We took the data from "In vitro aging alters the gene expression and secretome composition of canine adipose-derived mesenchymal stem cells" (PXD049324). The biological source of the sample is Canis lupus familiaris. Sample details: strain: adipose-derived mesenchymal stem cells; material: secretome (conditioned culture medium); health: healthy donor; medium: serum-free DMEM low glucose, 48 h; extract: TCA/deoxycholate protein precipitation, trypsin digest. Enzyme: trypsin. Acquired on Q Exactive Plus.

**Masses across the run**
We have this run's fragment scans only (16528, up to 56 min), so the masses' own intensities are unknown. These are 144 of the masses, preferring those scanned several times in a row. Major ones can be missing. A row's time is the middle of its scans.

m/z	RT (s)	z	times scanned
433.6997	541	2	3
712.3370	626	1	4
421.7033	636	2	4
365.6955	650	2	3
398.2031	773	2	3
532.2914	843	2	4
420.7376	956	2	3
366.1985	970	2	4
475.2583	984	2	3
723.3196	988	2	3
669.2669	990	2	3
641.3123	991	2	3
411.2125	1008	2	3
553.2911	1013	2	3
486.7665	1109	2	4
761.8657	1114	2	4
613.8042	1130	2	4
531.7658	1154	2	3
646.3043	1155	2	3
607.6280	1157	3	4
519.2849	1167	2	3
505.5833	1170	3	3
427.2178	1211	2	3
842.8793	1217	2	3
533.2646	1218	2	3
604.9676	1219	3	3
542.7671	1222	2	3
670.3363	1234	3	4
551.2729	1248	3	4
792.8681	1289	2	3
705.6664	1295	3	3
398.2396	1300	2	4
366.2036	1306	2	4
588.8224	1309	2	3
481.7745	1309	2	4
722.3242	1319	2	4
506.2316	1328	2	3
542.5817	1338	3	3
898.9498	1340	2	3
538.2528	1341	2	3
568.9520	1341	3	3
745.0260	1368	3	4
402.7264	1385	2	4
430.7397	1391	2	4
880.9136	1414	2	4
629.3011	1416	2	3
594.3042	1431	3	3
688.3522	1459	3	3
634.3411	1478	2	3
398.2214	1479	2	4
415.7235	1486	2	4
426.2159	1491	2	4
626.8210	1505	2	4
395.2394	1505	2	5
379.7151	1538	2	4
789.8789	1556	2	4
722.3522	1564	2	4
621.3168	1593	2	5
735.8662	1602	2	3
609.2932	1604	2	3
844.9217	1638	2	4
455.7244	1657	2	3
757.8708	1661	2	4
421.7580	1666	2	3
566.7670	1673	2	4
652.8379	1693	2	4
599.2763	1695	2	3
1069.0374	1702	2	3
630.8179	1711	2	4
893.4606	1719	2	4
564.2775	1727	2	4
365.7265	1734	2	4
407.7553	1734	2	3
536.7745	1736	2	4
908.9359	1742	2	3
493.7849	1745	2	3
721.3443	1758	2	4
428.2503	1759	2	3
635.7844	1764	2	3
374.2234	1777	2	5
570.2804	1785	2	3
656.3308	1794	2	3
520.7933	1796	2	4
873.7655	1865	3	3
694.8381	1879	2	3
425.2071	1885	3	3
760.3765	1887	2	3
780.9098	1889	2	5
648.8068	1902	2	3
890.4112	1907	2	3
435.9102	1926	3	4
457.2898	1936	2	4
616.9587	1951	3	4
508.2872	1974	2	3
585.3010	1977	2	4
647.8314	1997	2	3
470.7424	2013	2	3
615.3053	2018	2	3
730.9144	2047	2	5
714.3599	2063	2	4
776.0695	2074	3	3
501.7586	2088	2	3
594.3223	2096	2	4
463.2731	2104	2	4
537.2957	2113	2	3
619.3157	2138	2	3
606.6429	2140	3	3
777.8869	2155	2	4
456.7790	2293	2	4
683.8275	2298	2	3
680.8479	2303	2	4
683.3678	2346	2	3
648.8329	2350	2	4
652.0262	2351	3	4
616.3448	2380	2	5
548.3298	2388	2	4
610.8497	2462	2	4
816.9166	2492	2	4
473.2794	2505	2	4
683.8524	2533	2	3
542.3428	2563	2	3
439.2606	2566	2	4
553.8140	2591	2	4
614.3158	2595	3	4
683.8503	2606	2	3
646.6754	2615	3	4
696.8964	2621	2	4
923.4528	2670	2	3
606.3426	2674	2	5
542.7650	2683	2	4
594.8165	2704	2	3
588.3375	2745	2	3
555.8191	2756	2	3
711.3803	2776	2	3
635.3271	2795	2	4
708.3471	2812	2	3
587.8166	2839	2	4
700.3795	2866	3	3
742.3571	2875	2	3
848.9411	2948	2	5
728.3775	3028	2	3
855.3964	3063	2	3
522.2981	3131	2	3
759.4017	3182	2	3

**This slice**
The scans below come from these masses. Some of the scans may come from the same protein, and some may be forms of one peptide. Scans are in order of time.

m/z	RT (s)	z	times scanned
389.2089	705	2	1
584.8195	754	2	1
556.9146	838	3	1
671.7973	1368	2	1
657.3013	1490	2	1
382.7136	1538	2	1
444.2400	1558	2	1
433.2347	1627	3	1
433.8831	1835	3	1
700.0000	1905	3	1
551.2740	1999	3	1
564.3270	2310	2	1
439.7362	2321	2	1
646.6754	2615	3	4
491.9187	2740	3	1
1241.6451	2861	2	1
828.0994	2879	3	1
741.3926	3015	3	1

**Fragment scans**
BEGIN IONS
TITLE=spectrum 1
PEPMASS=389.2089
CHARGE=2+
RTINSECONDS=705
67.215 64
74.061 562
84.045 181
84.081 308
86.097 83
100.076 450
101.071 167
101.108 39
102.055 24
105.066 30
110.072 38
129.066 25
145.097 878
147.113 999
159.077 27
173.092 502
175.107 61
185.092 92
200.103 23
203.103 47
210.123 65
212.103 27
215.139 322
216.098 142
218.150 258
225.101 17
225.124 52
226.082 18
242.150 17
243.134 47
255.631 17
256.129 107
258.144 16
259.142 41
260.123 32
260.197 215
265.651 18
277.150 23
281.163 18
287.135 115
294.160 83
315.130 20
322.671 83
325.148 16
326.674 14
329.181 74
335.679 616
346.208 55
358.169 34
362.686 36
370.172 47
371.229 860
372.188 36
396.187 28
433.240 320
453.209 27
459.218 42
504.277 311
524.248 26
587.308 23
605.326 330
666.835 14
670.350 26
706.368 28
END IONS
First choice: ATTASQAK (very strong)
From: Serpin H1 (SERPINH1, A0A8P0TLV9)
Annotation: 74.061 = imm T | 84.045 = imm Q-NH3 | 84.081 = imm K-NH3 | 101.071 = imm Q | 101.108 = imm K | 145.097 = a2 | 147.113 = y1 | 159.077 = internal AS | 173.092 = b2 | 175.107 = internal TT-CO | 185.092 = internal TT-H2O | 200.103 = internal QA | 203.103 = internal TT | 216.098 = internal SQ | 218.150 = y2 | 256.129 = b3-H2O | 260.123 = internal TAS | 287.135 = internal ASQ | 294.160 = y6-H2O++ | 329.181 = y3-NH3 | 346.208 = y3 | 358.169 = internal ASQA | 433.240 = y4 | 504.277 = y5 | 605.326 = y6 | 706.368 = y7

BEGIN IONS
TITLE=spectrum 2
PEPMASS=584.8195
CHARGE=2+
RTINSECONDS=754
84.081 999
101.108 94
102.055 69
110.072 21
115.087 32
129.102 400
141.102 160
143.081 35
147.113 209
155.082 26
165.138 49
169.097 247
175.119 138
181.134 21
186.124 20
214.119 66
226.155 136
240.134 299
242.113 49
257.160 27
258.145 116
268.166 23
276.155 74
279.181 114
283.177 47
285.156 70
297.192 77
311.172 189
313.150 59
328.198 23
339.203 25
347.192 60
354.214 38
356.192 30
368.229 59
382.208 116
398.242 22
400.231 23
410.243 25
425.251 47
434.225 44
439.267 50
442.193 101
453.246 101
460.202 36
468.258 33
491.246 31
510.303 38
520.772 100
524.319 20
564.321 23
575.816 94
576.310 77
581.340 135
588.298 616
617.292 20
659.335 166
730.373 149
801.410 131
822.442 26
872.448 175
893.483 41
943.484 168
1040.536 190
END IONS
First choice: KPAAAAAPGSAEK (very strong)
From: Serpin H1 (SERPINH1, A0A8P0TLV9)
Annotation: 84.081 = imm K-NH3 | 101.108 = a1 | 102.055 = imm E | 115.087 = internal AA-CO | 129.102 = y1-H2O | 141.102 = internal PA-CO | 143.081 = internal AA | 147.113 = y1 | 155.082 = internal PG | 169.097 = internal PA | 214.119 = internal AAA | 226.155 = b2 | 240.134 = internal PAA | 242.113 = internal PGS | 258.145 = y2-H2O | 276.155 = y2 | 279.181 = b3-H2O | 285.156 = internal AAAA | 297.192 = b3 | 311.172 = internal PAAA | 313.150 = internal APGS | 347.192 = y3 | 368.229 = b4 | 382.208 = internal PAAAA | 434.225 = y4 | 439.267 = b5 | 442.193 = internal PGSAE | 453.246 = internal PAAAAA | 491.246 = y5 | 510.303 = b6 | 520.772 = y12++ | 575.816 = precursor-H2O++ | 576.310 = precursor-NH3++ | 581.340 = b7 | 588.298 = y6 | 659.335 = y7 | 730.373 = y8 | 801.410 = y9 | 822.442 = b10 | 872.448 = y10 | 893.483 = b11 | 943.484 = y11 | 1040.536 = y12

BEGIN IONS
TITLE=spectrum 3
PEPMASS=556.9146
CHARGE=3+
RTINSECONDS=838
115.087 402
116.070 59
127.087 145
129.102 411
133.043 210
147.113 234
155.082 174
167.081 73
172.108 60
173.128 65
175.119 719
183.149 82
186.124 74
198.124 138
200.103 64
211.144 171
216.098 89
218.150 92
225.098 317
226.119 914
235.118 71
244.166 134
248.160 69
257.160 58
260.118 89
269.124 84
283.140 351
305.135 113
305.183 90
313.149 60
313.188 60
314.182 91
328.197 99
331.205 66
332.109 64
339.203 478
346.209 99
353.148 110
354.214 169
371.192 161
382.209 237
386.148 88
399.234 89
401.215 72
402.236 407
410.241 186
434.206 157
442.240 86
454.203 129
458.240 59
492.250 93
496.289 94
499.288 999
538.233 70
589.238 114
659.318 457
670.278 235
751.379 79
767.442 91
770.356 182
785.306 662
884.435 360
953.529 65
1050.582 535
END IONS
First choice: HSQTTDDPQC[Carbamidomethyl]PPGTK (very strong)
From: Collagen IV NC1 domain-containing protein (A0A8C0PPB4)
Annotation: 116.070 = y2-NH3++ | 129.102 = y1-H2O | 133.043 = imm C(cam) | 147.113 = y1 | 225.098 = b2 | 248.160 = y2 | 269.124 = b5-H2O++ | 305.183 = y3 | 332.109 = internal TDD | 386.148 = internal PQC[Carbamidomethyl] | 402.236 = y4 | 434.206 = y8-NH3++ | 454.203 = b4 | 499.288 = y5 | 538.233 = b5-NH3 | 659.318 = y6 | 670.278 = b6 | 770.356 = y7-NH3 | 785.306 = b7 | 884.435 = y8

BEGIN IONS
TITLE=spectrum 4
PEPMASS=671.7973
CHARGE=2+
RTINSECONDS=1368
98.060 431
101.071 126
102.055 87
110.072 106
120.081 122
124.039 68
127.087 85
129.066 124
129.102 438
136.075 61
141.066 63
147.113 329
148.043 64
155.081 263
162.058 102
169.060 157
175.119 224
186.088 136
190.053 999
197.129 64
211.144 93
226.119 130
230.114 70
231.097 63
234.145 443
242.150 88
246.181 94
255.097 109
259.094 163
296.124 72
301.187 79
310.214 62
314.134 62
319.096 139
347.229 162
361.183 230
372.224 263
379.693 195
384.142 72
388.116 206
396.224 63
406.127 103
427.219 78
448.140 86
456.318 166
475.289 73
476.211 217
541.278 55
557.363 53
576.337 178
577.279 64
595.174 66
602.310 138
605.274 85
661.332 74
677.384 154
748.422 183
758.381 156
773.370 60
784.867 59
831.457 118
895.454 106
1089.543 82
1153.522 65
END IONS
First choice: [Acetyl]-M[Oxidation]EEM[Oxidation]ATTQISK (very strong)
From: Plastin-3 (PLS3, A0A8I3P7Y0)
Annotation: 101.071 = imm Q | 102.055 = imm E | 129.102 = y1-H2O | 147.113 = y1 | 162.058 = a1 | 190.053 = b1 | 234.145 = y2 | 255.097 = b2-CH4SO | 319.096 = b2 | 347.229 = y3 | 384.142 = b3-CH4SO | 388.116 = internal EEM[Oxidation]-H2O | 406.127 = internal EEM[Oxidation] | 448.140 = b3 | 475.289 = y4 | 576.337 = y5 | 577.279 = y10++ | 595.174 = b4 | 677.384 = y6 | 748.422 = y7 | 831.457 = y8-CH4SO | 895.454 = y8 | 1089.543 = y10-CH4SO

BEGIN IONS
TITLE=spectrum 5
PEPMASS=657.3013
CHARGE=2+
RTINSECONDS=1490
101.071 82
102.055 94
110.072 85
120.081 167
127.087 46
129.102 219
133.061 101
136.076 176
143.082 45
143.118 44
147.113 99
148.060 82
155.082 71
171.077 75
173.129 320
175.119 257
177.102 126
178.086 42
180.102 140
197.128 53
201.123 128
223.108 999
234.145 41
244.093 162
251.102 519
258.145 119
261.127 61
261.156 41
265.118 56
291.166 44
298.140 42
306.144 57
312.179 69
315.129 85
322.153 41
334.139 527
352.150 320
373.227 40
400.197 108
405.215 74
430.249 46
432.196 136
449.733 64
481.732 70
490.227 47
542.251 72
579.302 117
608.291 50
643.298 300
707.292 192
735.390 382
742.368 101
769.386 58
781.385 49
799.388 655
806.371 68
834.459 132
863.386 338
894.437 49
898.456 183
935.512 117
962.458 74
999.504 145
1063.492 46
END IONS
First choice: SYTVGVTM[Oxidation]M[Oxidation]HR (very strong)
From: Serpin H1 (SERPINH1, A0A8P0TLV9)
Annotation: 110.072 = imm H | 136.076 = imm Y | 173.129 = internal TV-CO | 175.119 = y1 | 201.123 = internal TV | 223.108 = a2 | 251.102 = b2 | 258.145 = internal TVG | 265.118 = internal YT | 312.179 = y2 | 334.139 = b3-H2O | 352.150 = b3 | 400.197 = y7-CH4SO++ | 432.196 = y7++ | 449.733 = y8-CH4SO++ | 481.732 = y8++ | 490.227 = b5-H2O | 542.251 = y4-CH4SO | 643.298 = y5-CH4SO | 707.292 = y5 | 742.368 = y6-CH4SO | 799.388 = y7-CH4SO | 806.371 = y6 | 863.386 = y7 | 898.456 = y8-CH4SO | 962.458 = y8 | 999.504 = y9-CH4SO | 1063.492 = y9

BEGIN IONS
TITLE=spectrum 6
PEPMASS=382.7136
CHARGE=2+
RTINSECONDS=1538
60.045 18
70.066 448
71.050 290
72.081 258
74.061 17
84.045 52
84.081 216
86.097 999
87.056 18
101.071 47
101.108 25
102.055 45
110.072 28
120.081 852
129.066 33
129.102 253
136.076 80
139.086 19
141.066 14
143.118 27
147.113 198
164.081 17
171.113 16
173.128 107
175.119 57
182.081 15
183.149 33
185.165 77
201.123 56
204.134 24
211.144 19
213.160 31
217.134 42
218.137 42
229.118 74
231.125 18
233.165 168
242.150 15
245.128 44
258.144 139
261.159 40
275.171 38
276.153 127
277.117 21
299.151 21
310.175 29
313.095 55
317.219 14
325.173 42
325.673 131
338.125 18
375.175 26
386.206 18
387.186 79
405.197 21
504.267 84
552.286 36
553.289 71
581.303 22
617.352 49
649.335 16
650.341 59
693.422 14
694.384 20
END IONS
First choice: not identified

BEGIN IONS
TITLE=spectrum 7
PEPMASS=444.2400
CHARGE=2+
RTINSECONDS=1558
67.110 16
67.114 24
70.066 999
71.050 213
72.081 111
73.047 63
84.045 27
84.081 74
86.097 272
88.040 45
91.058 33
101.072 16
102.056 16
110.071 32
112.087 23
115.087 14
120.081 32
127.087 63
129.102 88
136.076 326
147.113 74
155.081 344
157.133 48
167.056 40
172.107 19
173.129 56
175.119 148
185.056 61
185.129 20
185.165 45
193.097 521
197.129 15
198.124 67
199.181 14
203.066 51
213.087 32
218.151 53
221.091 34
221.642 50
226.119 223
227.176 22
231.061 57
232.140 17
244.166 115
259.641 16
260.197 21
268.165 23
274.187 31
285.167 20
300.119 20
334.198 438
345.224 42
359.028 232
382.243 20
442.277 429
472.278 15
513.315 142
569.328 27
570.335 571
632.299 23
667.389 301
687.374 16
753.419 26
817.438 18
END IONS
First choice: GYPGAPGLR (very strong)
From: Collagen IV NC1 domain-containing protein (A0A8C0PPB4)
Annotation: 70.066 = imm P | 86.097 = imm L/I | 112.087 = imm R-NH3 | 127.087 = internal PG-CO | 136.076 = imm Y | 155.081 = internal PG | 175.119 = y1 | 193.097 = a2 | 221.091 = b2 | 221.642 = y4++ | 226.119 = internal PGA | 268.165 = internal PGL | 334.198 = y7++ | 345.224 = y3 | 442.277 = y4 | 513.315 = y5 | 570.335 = y6 | 667.389 = y7

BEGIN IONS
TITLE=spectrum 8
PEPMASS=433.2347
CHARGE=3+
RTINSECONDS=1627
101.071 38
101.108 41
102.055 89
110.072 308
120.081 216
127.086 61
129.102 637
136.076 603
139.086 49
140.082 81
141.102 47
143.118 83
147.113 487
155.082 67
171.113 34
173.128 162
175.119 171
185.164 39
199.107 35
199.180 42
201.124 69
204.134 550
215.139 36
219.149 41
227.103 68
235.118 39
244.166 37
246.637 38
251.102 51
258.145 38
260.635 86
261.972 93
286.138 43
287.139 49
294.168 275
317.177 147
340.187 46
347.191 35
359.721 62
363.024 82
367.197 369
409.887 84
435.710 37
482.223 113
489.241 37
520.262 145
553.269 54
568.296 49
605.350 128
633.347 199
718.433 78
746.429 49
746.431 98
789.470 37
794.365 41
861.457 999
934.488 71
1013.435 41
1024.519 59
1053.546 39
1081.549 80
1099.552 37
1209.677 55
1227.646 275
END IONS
First choice: no confident match

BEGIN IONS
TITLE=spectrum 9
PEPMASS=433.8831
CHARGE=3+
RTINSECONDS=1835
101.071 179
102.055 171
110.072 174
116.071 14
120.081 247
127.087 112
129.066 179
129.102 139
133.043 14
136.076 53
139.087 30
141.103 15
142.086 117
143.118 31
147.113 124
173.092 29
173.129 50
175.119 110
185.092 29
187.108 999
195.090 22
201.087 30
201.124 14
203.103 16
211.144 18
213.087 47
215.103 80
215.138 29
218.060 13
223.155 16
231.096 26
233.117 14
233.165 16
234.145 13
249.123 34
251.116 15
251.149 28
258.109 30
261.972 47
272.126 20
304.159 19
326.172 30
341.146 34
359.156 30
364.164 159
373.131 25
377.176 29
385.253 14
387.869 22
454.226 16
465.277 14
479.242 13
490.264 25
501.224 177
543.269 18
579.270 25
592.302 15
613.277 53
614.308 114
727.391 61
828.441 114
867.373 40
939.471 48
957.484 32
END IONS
First choice: DVGAETLLHGC[Carbamidomethyl]K (very strong)
From: Cytosolic non-specific dipeptidase (CNDP2, A0A8C0LZG9)
Annotation: 101.071 = internal GA-CO | 102.055 = imm E | 110.072 = imm H | 129.066 = internal GA | 129.102 = y1-H2O | 133.043 = imm C(cam) | 147.113 = y1 | 173.092 = internal AE-CO | 187.108 = a2 | 195.090 = internal HG | 201.087 = internal AE | 203.103 = internal ET-CO | 213.087 = internal ET-H2O | 215.103 = b2 | 215.138 = internal TL | 218.060 = internal GC[Carbamidomethyl] | 223.155 = internal LH-CO | 231.096 = internal ET | 251.116 = y4++ | 251.149 = internal LH | 258.109 = internal GAE | 272.126 = b3 | 359.156 = internal GAET | 364.164 = y3 | 479.242 = y8++ | 501.224 = y4 | 543.269 = y10++ | 614.308 = y5 | 727.391 = y6 | 828.441 = y7 | 939.471 = y8-H2O | 957.484 = y8

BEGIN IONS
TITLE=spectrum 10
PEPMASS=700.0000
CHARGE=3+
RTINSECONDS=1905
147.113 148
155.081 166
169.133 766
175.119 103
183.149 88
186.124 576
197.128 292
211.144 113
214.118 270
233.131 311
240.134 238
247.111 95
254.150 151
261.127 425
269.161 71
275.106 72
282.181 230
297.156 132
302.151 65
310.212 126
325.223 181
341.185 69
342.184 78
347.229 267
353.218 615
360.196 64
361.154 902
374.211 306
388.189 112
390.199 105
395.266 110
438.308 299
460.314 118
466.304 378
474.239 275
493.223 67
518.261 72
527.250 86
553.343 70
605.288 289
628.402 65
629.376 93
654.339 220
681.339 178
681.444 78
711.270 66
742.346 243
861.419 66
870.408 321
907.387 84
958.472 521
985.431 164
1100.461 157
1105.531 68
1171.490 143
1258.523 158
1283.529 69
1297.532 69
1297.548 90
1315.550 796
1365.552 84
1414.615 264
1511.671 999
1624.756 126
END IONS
First choice: NVM[Oxidation]LLPVGSADDGAHSQNEK (very strong)
From: Cytosolic non-specific dipeptidase (CNDP2, A0A8C0LZG9)
Annotation: 147.113 = y1 | 169.133 = internal PV-CO | 183.149 = internal LP-CO | 186.124 = a2 | 197.128 = internal PV | 211.144 = internal LP | 214.118 = b2 | 233.131 = internal M[Oxidation]L-CO | 247.111 = internal VM[Oxidation] | 254.150 = internal PVG | 261.127 = internal M[Oxidation]L | 297.156 = b3-CH4SO | 310.212 = internal LPV | 360.196 = internal VM[Oxidation]L | 361.154 = b3 | 374.211 = internal M[Oxidation]LL | 390.199 = y3 | 474.239 = b4 | 493.223 = y9++ | 518.261 = y4 | 527.250 = internal PVGSAD | 605.288 = y5 | 742.346 = y6 | 870.408 = y8 | 985.431 = y9 | 1100.461 = y10 | 1171.490 = y11 | 1258.523 = y12 | 1297.548 = y13-H2O | 1315.550 = y13 | 1414.615 = y14 | 1511.671 = y15 | 1624.756 = y16

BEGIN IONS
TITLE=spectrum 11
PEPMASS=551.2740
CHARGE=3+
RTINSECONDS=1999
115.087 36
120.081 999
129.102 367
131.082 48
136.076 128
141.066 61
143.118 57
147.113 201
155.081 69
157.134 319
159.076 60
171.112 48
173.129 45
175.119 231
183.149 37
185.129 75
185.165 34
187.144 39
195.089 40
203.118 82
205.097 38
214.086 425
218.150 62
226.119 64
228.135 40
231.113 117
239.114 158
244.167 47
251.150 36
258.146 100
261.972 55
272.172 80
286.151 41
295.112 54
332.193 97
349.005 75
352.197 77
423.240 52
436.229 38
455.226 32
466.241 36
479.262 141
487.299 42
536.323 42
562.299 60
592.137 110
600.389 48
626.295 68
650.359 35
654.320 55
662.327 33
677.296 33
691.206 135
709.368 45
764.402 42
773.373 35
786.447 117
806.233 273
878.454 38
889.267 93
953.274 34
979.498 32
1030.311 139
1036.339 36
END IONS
First choice: unknown

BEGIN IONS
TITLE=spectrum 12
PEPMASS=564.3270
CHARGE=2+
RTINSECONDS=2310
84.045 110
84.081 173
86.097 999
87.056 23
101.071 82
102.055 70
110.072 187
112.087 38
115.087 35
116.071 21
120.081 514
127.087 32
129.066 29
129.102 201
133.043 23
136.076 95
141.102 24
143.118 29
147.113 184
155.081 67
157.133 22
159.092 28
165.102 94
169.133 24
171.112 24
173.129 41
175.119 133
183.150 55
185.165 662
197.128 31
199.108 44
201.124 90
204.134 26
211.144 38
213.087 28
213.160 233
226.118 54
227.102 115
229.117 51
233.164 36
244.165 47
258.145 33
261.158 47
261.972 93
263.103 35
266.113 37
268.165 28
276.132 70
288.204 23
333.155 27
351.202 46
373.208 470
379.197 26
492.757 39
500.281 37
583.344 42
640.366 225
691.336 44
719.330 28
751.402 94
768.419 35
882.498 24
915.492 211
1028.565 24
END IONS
First choice: VIFQGPLPEK (very strong)
From: Sialate O-acetylesterase (A0A8C0T2R3)
Annotation: 84.045 = imm E-H2O | 84.081 = imm K-NH3 | 86.097 = imm L/I | 101.071 = imm Q | 102.055 = imm E | 120.081 = imm F | 127.087 = internal GP-CO | 129.102 = y1-H2O | 147.113 = y1 | 155.081 = internal GP | 183.150 = internal PL-CO | 185.165 = a2 | 199.108 = internal PE-CO | 211.144 = internal PL | 213.160 = b2 | 227.102 = internal PE | 233.164 = internal IF-CO | 258.145 = y2-H2O | 261.158 = internal IF | 268.165 = internal GPL | 276.132 = internal FQ | 333.155 = internal FQG | 373.208 = y3 | 583.344 = y5 | 640.366 = y6 | 751.402 = y7-NH3 | 768.419 = y7 | 915.492 = y8

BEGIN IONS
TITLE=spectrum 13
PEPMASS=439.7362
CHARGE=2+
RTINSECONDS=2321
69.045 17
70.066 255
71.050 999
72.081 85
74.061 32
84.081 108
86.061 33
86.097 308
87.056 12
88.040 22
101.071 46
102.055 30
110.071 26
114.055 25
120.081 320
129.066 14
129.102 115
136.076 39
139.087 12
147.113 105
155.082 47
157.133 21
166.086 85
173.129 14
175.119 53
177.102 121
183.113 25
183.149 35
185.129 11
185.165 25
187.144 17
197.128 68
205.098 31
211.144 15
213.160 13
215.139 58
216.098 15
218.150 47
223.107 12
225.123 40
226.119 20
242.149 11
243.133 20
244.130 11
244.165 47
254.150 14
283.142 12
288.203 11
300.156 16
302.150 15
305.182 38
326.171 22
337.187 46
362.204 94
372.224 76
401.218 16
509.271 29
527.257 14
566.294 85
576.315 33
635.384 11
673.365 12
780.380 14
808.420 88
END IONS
First choice: GFPGFPGAK isolated at M+1 (very weak)
From: Collagen IV NC1 domain-containing protein (A0A8C0PPB4), if the peptide is right
Annotation: 70.066 = imm P | 84.081 = imm K-NH3 | 120.081 = imm F | 129.102 = y1-H2O | 147.113 = y1 | 177.102 = a2 | 205.098 = b2 | 218.150 = y2 | 226.119 = internal PGA | 302.150 = b3 | 337.187 = y7++ | 372.224 = y4 | 527.257 = internal PGFPGA | 576.315 = y6 | 673.365 = y7

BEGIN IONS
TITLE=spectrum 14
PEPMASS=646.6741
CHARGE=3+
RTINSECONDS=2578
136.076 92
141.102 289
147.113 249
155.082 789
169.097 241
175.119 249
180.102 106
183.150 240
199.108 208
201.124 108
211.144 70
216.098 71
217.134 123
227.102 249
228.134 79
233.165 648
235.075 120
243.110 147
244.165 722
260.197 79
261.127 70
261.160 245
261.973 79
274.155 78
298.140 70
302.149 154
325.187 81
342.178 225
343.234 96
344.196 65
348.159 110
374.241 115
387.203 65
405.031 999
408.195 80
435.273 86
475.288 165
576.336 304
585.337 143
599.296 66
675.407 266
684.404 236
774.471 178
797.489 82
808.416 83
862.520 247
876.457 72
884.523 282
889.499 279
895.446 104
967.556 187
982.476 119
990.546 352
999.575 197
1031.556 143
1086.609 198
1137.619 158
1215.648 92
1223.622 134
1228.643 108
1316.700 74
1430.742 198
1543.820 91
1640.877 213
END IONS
First choice: APEPINTESHSVQILFR (very strong)
From: Complement C1s subcomponent (MASP1, A0A8P0SIM1)
Annotation: 141.102 = a2 | 169.097 = b2 | 175.119 = y1 | 298.140 = b3 | 435.273 = y3 | 862.520 = y7 | 876.457 = y15-H2O++ | 999.575 = y8 | 1086.609 = y9 | 1215.648 = y10 | 1316.700 = y11 | 1430.742 = y12 | 1543.820 = y13 | 1640.877 = y14
Probably co-isolated: GPFTDVVTTNLK, charge 2, m/z 646.35; its peaks: 147.113 = y1 | 155.082 = b2 | 260.197 = y2 | 302.149 = b3 | 374.241 = y3 | 475.288 = y4 | 576.336 = y5 | 675.407 = y6 | 774.471 = y7 | 889.499 = y8 | 990.546 = y9 | 1137.619 = y10

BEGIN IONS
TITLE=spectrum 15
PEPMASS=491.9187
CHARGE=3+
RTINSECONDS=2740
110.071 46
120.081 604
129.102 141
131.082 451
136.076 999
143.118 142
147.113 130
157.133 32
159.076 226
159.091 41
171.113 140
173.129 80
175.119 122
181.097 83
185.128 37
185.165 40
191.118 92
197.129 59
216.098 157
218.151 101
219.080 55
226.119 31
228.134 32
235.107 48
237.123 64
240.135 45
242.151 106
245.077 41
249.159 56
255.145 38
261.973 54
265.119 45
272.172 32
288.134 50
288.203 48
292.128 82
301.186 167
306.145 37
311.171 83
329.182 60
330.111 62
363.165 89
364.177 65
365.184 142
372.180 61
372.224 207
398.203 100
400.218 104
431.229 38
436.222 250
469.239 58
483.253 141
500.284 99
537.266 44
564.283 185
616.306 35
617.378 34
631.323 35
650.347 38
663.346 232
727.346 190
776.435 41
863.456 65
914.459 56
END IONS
First choice: SAGLAFSLYQAM[Oxidation]AK (very strong)
From: Serpin H1 (SERPINH1, A0A8P0TLV9)
Annotation: 120.081 = imm F | 129.102 = y1-H2O | 131.082 = a2 | 136.076 = imm Y | 143.118 = internal GL-CO | 147.113 = y1 | 157.133 = internal LA-CO | 159.076 = b2 | 171.113 = internal GL | 185.128 = internal LA | 216.098 = b3 | 218.151 = y2 | 219.080 = internal AM[Oxidation] | 235.107 = internal FS | 242.151 = internal AGL | 288.134 = internal AFS-H2O | 292.128 = internal YQ | 301.186 = a4 | 306.145 = internal AFS | 311.171 = b4-H2O | 329.182 = b4 | 363.165 = internal YQA | 364.177 = y6++ | 365.184 = y3 | 372.224 = a5 | 400.218 = b5 | 436.222 = y4 | 500.284 = y5-CH4SO | 564.283 = y5 | 616.306 = b7-H2O | 663.346 = y6-CH4SO | 727.346 = y6 | 776.435 = y7-CH4SO

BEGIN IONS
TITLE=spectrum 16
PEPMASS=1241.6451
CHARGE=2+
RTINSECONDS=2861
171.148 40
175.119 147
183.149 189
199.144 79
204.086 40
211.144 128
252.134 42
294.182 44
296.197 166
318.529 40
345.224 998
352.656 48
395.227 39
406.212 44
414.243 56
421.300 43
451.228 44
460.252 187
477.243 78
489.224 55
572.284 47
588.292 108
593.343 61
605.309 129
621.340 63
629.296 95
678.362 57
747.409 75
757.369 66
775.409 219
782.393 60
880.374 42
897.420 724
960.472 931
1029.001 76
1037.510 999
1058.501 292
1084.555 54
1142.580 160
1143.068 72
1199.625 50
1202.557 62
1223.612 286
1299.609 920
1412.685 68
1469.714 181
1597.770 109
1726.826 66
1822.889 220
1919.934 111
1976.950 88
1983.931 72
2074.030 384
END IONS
First choice: VVPLPGPPGAQGLPGSPGFQGPQGDR (very strong)
From: Collagen IV NC1 domain-containing protein (A0A8C0PPB4)
Annotation: 171.148 = a2 | 175.119 = y1 | 183.149 = internal PL-CO | 199.144 = b2 | 211.144 = internal PL | 252.134 = internal PGP | 296.197 = b3 | 406.212 = internal PGPPG | 451.228 = internal PPGAQ | 477.243 = internal PGPPGA | 572.284 = y5 | 629.296 = y6 | 960.472 = y20++ | 1029.001 = y22-NH3++ | 1037.510 = y22++ | 1058.501 = y10 | 1142.580 = y24++ | 1202.557 = y12 | 1299.609 = y13 | 1412.685 = y14 | 1469.714 = y15 | 1597.770 = y16 | 1822.889 = y19 | 1919.934 = y20 | 1976.950 = y21 | 2074.030 = y22

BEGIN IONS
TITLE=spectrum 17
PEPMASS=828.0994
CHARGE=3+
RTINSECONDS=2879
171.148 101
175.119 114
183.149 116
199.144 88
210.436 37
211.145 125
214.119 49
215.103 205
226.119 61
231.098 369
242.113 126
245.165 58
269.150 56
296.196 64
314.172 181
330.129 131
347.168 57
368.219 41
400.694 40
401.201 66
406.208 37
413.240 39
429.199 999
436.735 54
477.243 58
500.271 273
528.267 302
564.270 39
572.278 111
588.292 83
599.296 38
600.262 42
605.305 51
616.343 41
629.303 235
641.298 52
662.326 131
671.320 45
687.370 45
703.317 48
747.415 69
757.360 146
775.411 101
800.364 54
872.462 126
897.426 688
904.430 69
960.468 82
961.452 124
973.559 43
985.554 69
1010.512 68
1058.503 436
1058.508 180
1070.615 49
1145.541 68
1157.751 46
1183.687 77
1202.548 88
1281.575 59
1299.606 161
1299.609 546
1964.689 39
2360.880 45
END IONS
The same neutral mass as scan 16, at another charge and at about the same time. Recurring here: scan 16's b3, y1, y5, y6, y10, y12, y13 and y20++.
First choice: VVPLPGPPGAQGLPGSPGFQGPQGDR (very strong)
From: Collagen IV NC1 domain-containing protein (A0A8C0PPB4)
Annotation: 171.148 = a2 | 175.119 = y1 | 199.144 = b2 | 226.119 = internal PGA | 242.113 = internal PGS | 296.196 = b3 | 347.168 = y3 | 406.208 = internal PGPPG | 477.243 = internal PGPPGA | 564.270 = y11-H2O++ | 572.278 = y5 | 629.303 = y6 | 641.298 = y13-H2O++ | 757.360 = y7 | 904.430 = y8 | 960.468 = y20++ | 961.452 = y9 | 1058.503 = y10 | 1070.615 = b12 | 1145.541 = y11 | 1183.687 = b13 | 1202.548 = y12 | 1299.609 = y13

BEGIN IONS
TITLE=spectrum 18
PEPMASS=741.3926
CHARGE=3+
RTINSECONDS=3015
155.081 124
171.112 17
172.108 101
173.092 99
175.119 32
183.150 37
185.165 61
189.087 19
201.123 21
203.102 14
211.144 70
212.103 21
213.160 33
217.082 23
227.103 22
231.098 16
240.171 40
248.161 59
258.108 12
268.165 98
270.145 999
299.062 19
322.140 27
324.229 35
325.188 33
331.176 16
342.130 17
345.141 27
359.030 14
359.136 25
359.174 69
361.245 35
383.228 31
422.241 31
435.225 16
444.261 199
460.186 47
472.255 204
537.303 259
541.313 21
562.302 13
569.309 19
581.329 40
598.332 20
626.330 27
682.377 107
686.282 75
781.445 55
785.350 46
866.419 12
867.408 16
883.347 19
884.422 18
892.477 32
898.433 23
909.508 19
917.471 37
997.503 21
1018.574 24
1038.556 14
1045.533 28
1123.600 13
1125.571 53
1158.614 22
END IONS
First choice: LVPNM[Oxidation]TPEVVSEQVTGYLTK isolated at M+1 (weak); LVP[Oxidation]NMTPEVVSEQVTGYLTK isolated at M+1 (very weak); LVPNMTP[Oxidation]EVVSEQVTGYLTK isolated at M+1 (very weak)
From: Cytosolic non-specific dipeptidase (CNDP2, A0A8C0LZG9)
Annotation (top candidate): 185.165 = a2 | 213.160 = b2 | 248.161 = y2 | 361.245 = y3 | 581.329 = y5 | 682.377 = y6 | 781.445 = y7 | 892.477 = y8-NH3 | 898.433 = b8 | 909.508 = y8 | 997.503 = b9 | 1045.533 = y19-H2O++ | 1125.571 = y10

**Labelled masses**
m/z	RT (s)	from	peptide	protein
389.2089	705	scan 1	ATTASQAK	SERPINH1
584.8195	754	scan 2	KPAAAAAPGSAEK	SERPINH1
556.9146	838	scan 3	HSQTTDDPQC[Carbamidomethyl]PPGTK	Collagen IV NC1 domain-containing protein (A0A8C0PPB4)
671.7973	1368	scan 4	[Acetyl]-M[Oxidation]EEM[Oxidation]ATTQISK	PLS3
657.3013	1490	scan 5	SYTVGVTM[Oxidation]M[Oxidation]HR	SERPINH1
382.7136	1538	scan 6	unlabelled	-
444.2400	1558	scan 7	GYPGAPGLR	Collagen IV NC1 domain-containing protein (A0A8C0PPB4)
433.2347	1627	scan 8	unlabelled	-
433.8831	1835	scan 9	DVGAETLLHGC[Carbamidomethyl]K	CNDP2
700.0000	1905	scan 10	NVM[Oxidation]LLPVGSADDGAHSQNEK	CNDP2
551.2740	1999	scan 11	unlabelled	-
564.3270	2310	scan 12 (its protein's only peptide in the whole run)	VIFQGPLPEK	Sialate O-acetylesterase (A0A8C0T2R3) (rests on one peptide)
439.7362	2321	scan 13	GFPGFPGAK isolated at M+1 (only a guess)	Collagen IV NC1 domain-containing protein (A0A8C0PPB4), if the peptide is right
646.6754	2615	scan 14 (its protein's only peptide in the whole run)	APEPINTESHSVQILFR	MASP1 (rests on one peptide)
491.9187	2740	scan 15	SAGLAFSLYQAM[Oxidation]AK	SERPINH1
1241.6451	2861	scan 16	VVPLPGPPGAQGLPGSPGFQGPQGDR	Collagen IV NC1 domain-containing protein (A0A8C0PPB4)
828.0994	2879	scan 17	VVPLPGPPGAQGLPGSPGFQGPQGDR	Collagen IV NC1 domain-containing protein (A0A8C0PPB4)
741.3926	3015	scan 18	LVPNM[Oxidation]TPEVVSEQVTGYLTK isolated at M+1 (site uncertain)	CNDP2

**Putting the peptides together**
- Scans 1, 2, 5 and 15: 4 peptides of Serpin H1 (SERPINH1, A0A8P0TLV9). These scans cover residues 89-101, 113-126, 153-160 and 295-305 of its 484 residues.
- Scans 3, 7, 16 and 17: 3 peptides of Collagen IV NC1 domain-containing protein (A0A8C0PPB4). These scans cover residues 375-383, 669-694 and 1479-1493 of its 1697 residues. Scan 13 may belong here too.
- Scans 9, 10 and 18: 3 peptides of Cytosolic non-specific dipeptidase (CNDP2, A0A8C0LZG9). These scans cover residues 290-301, 344-363 and 431-450 of its 473 residues.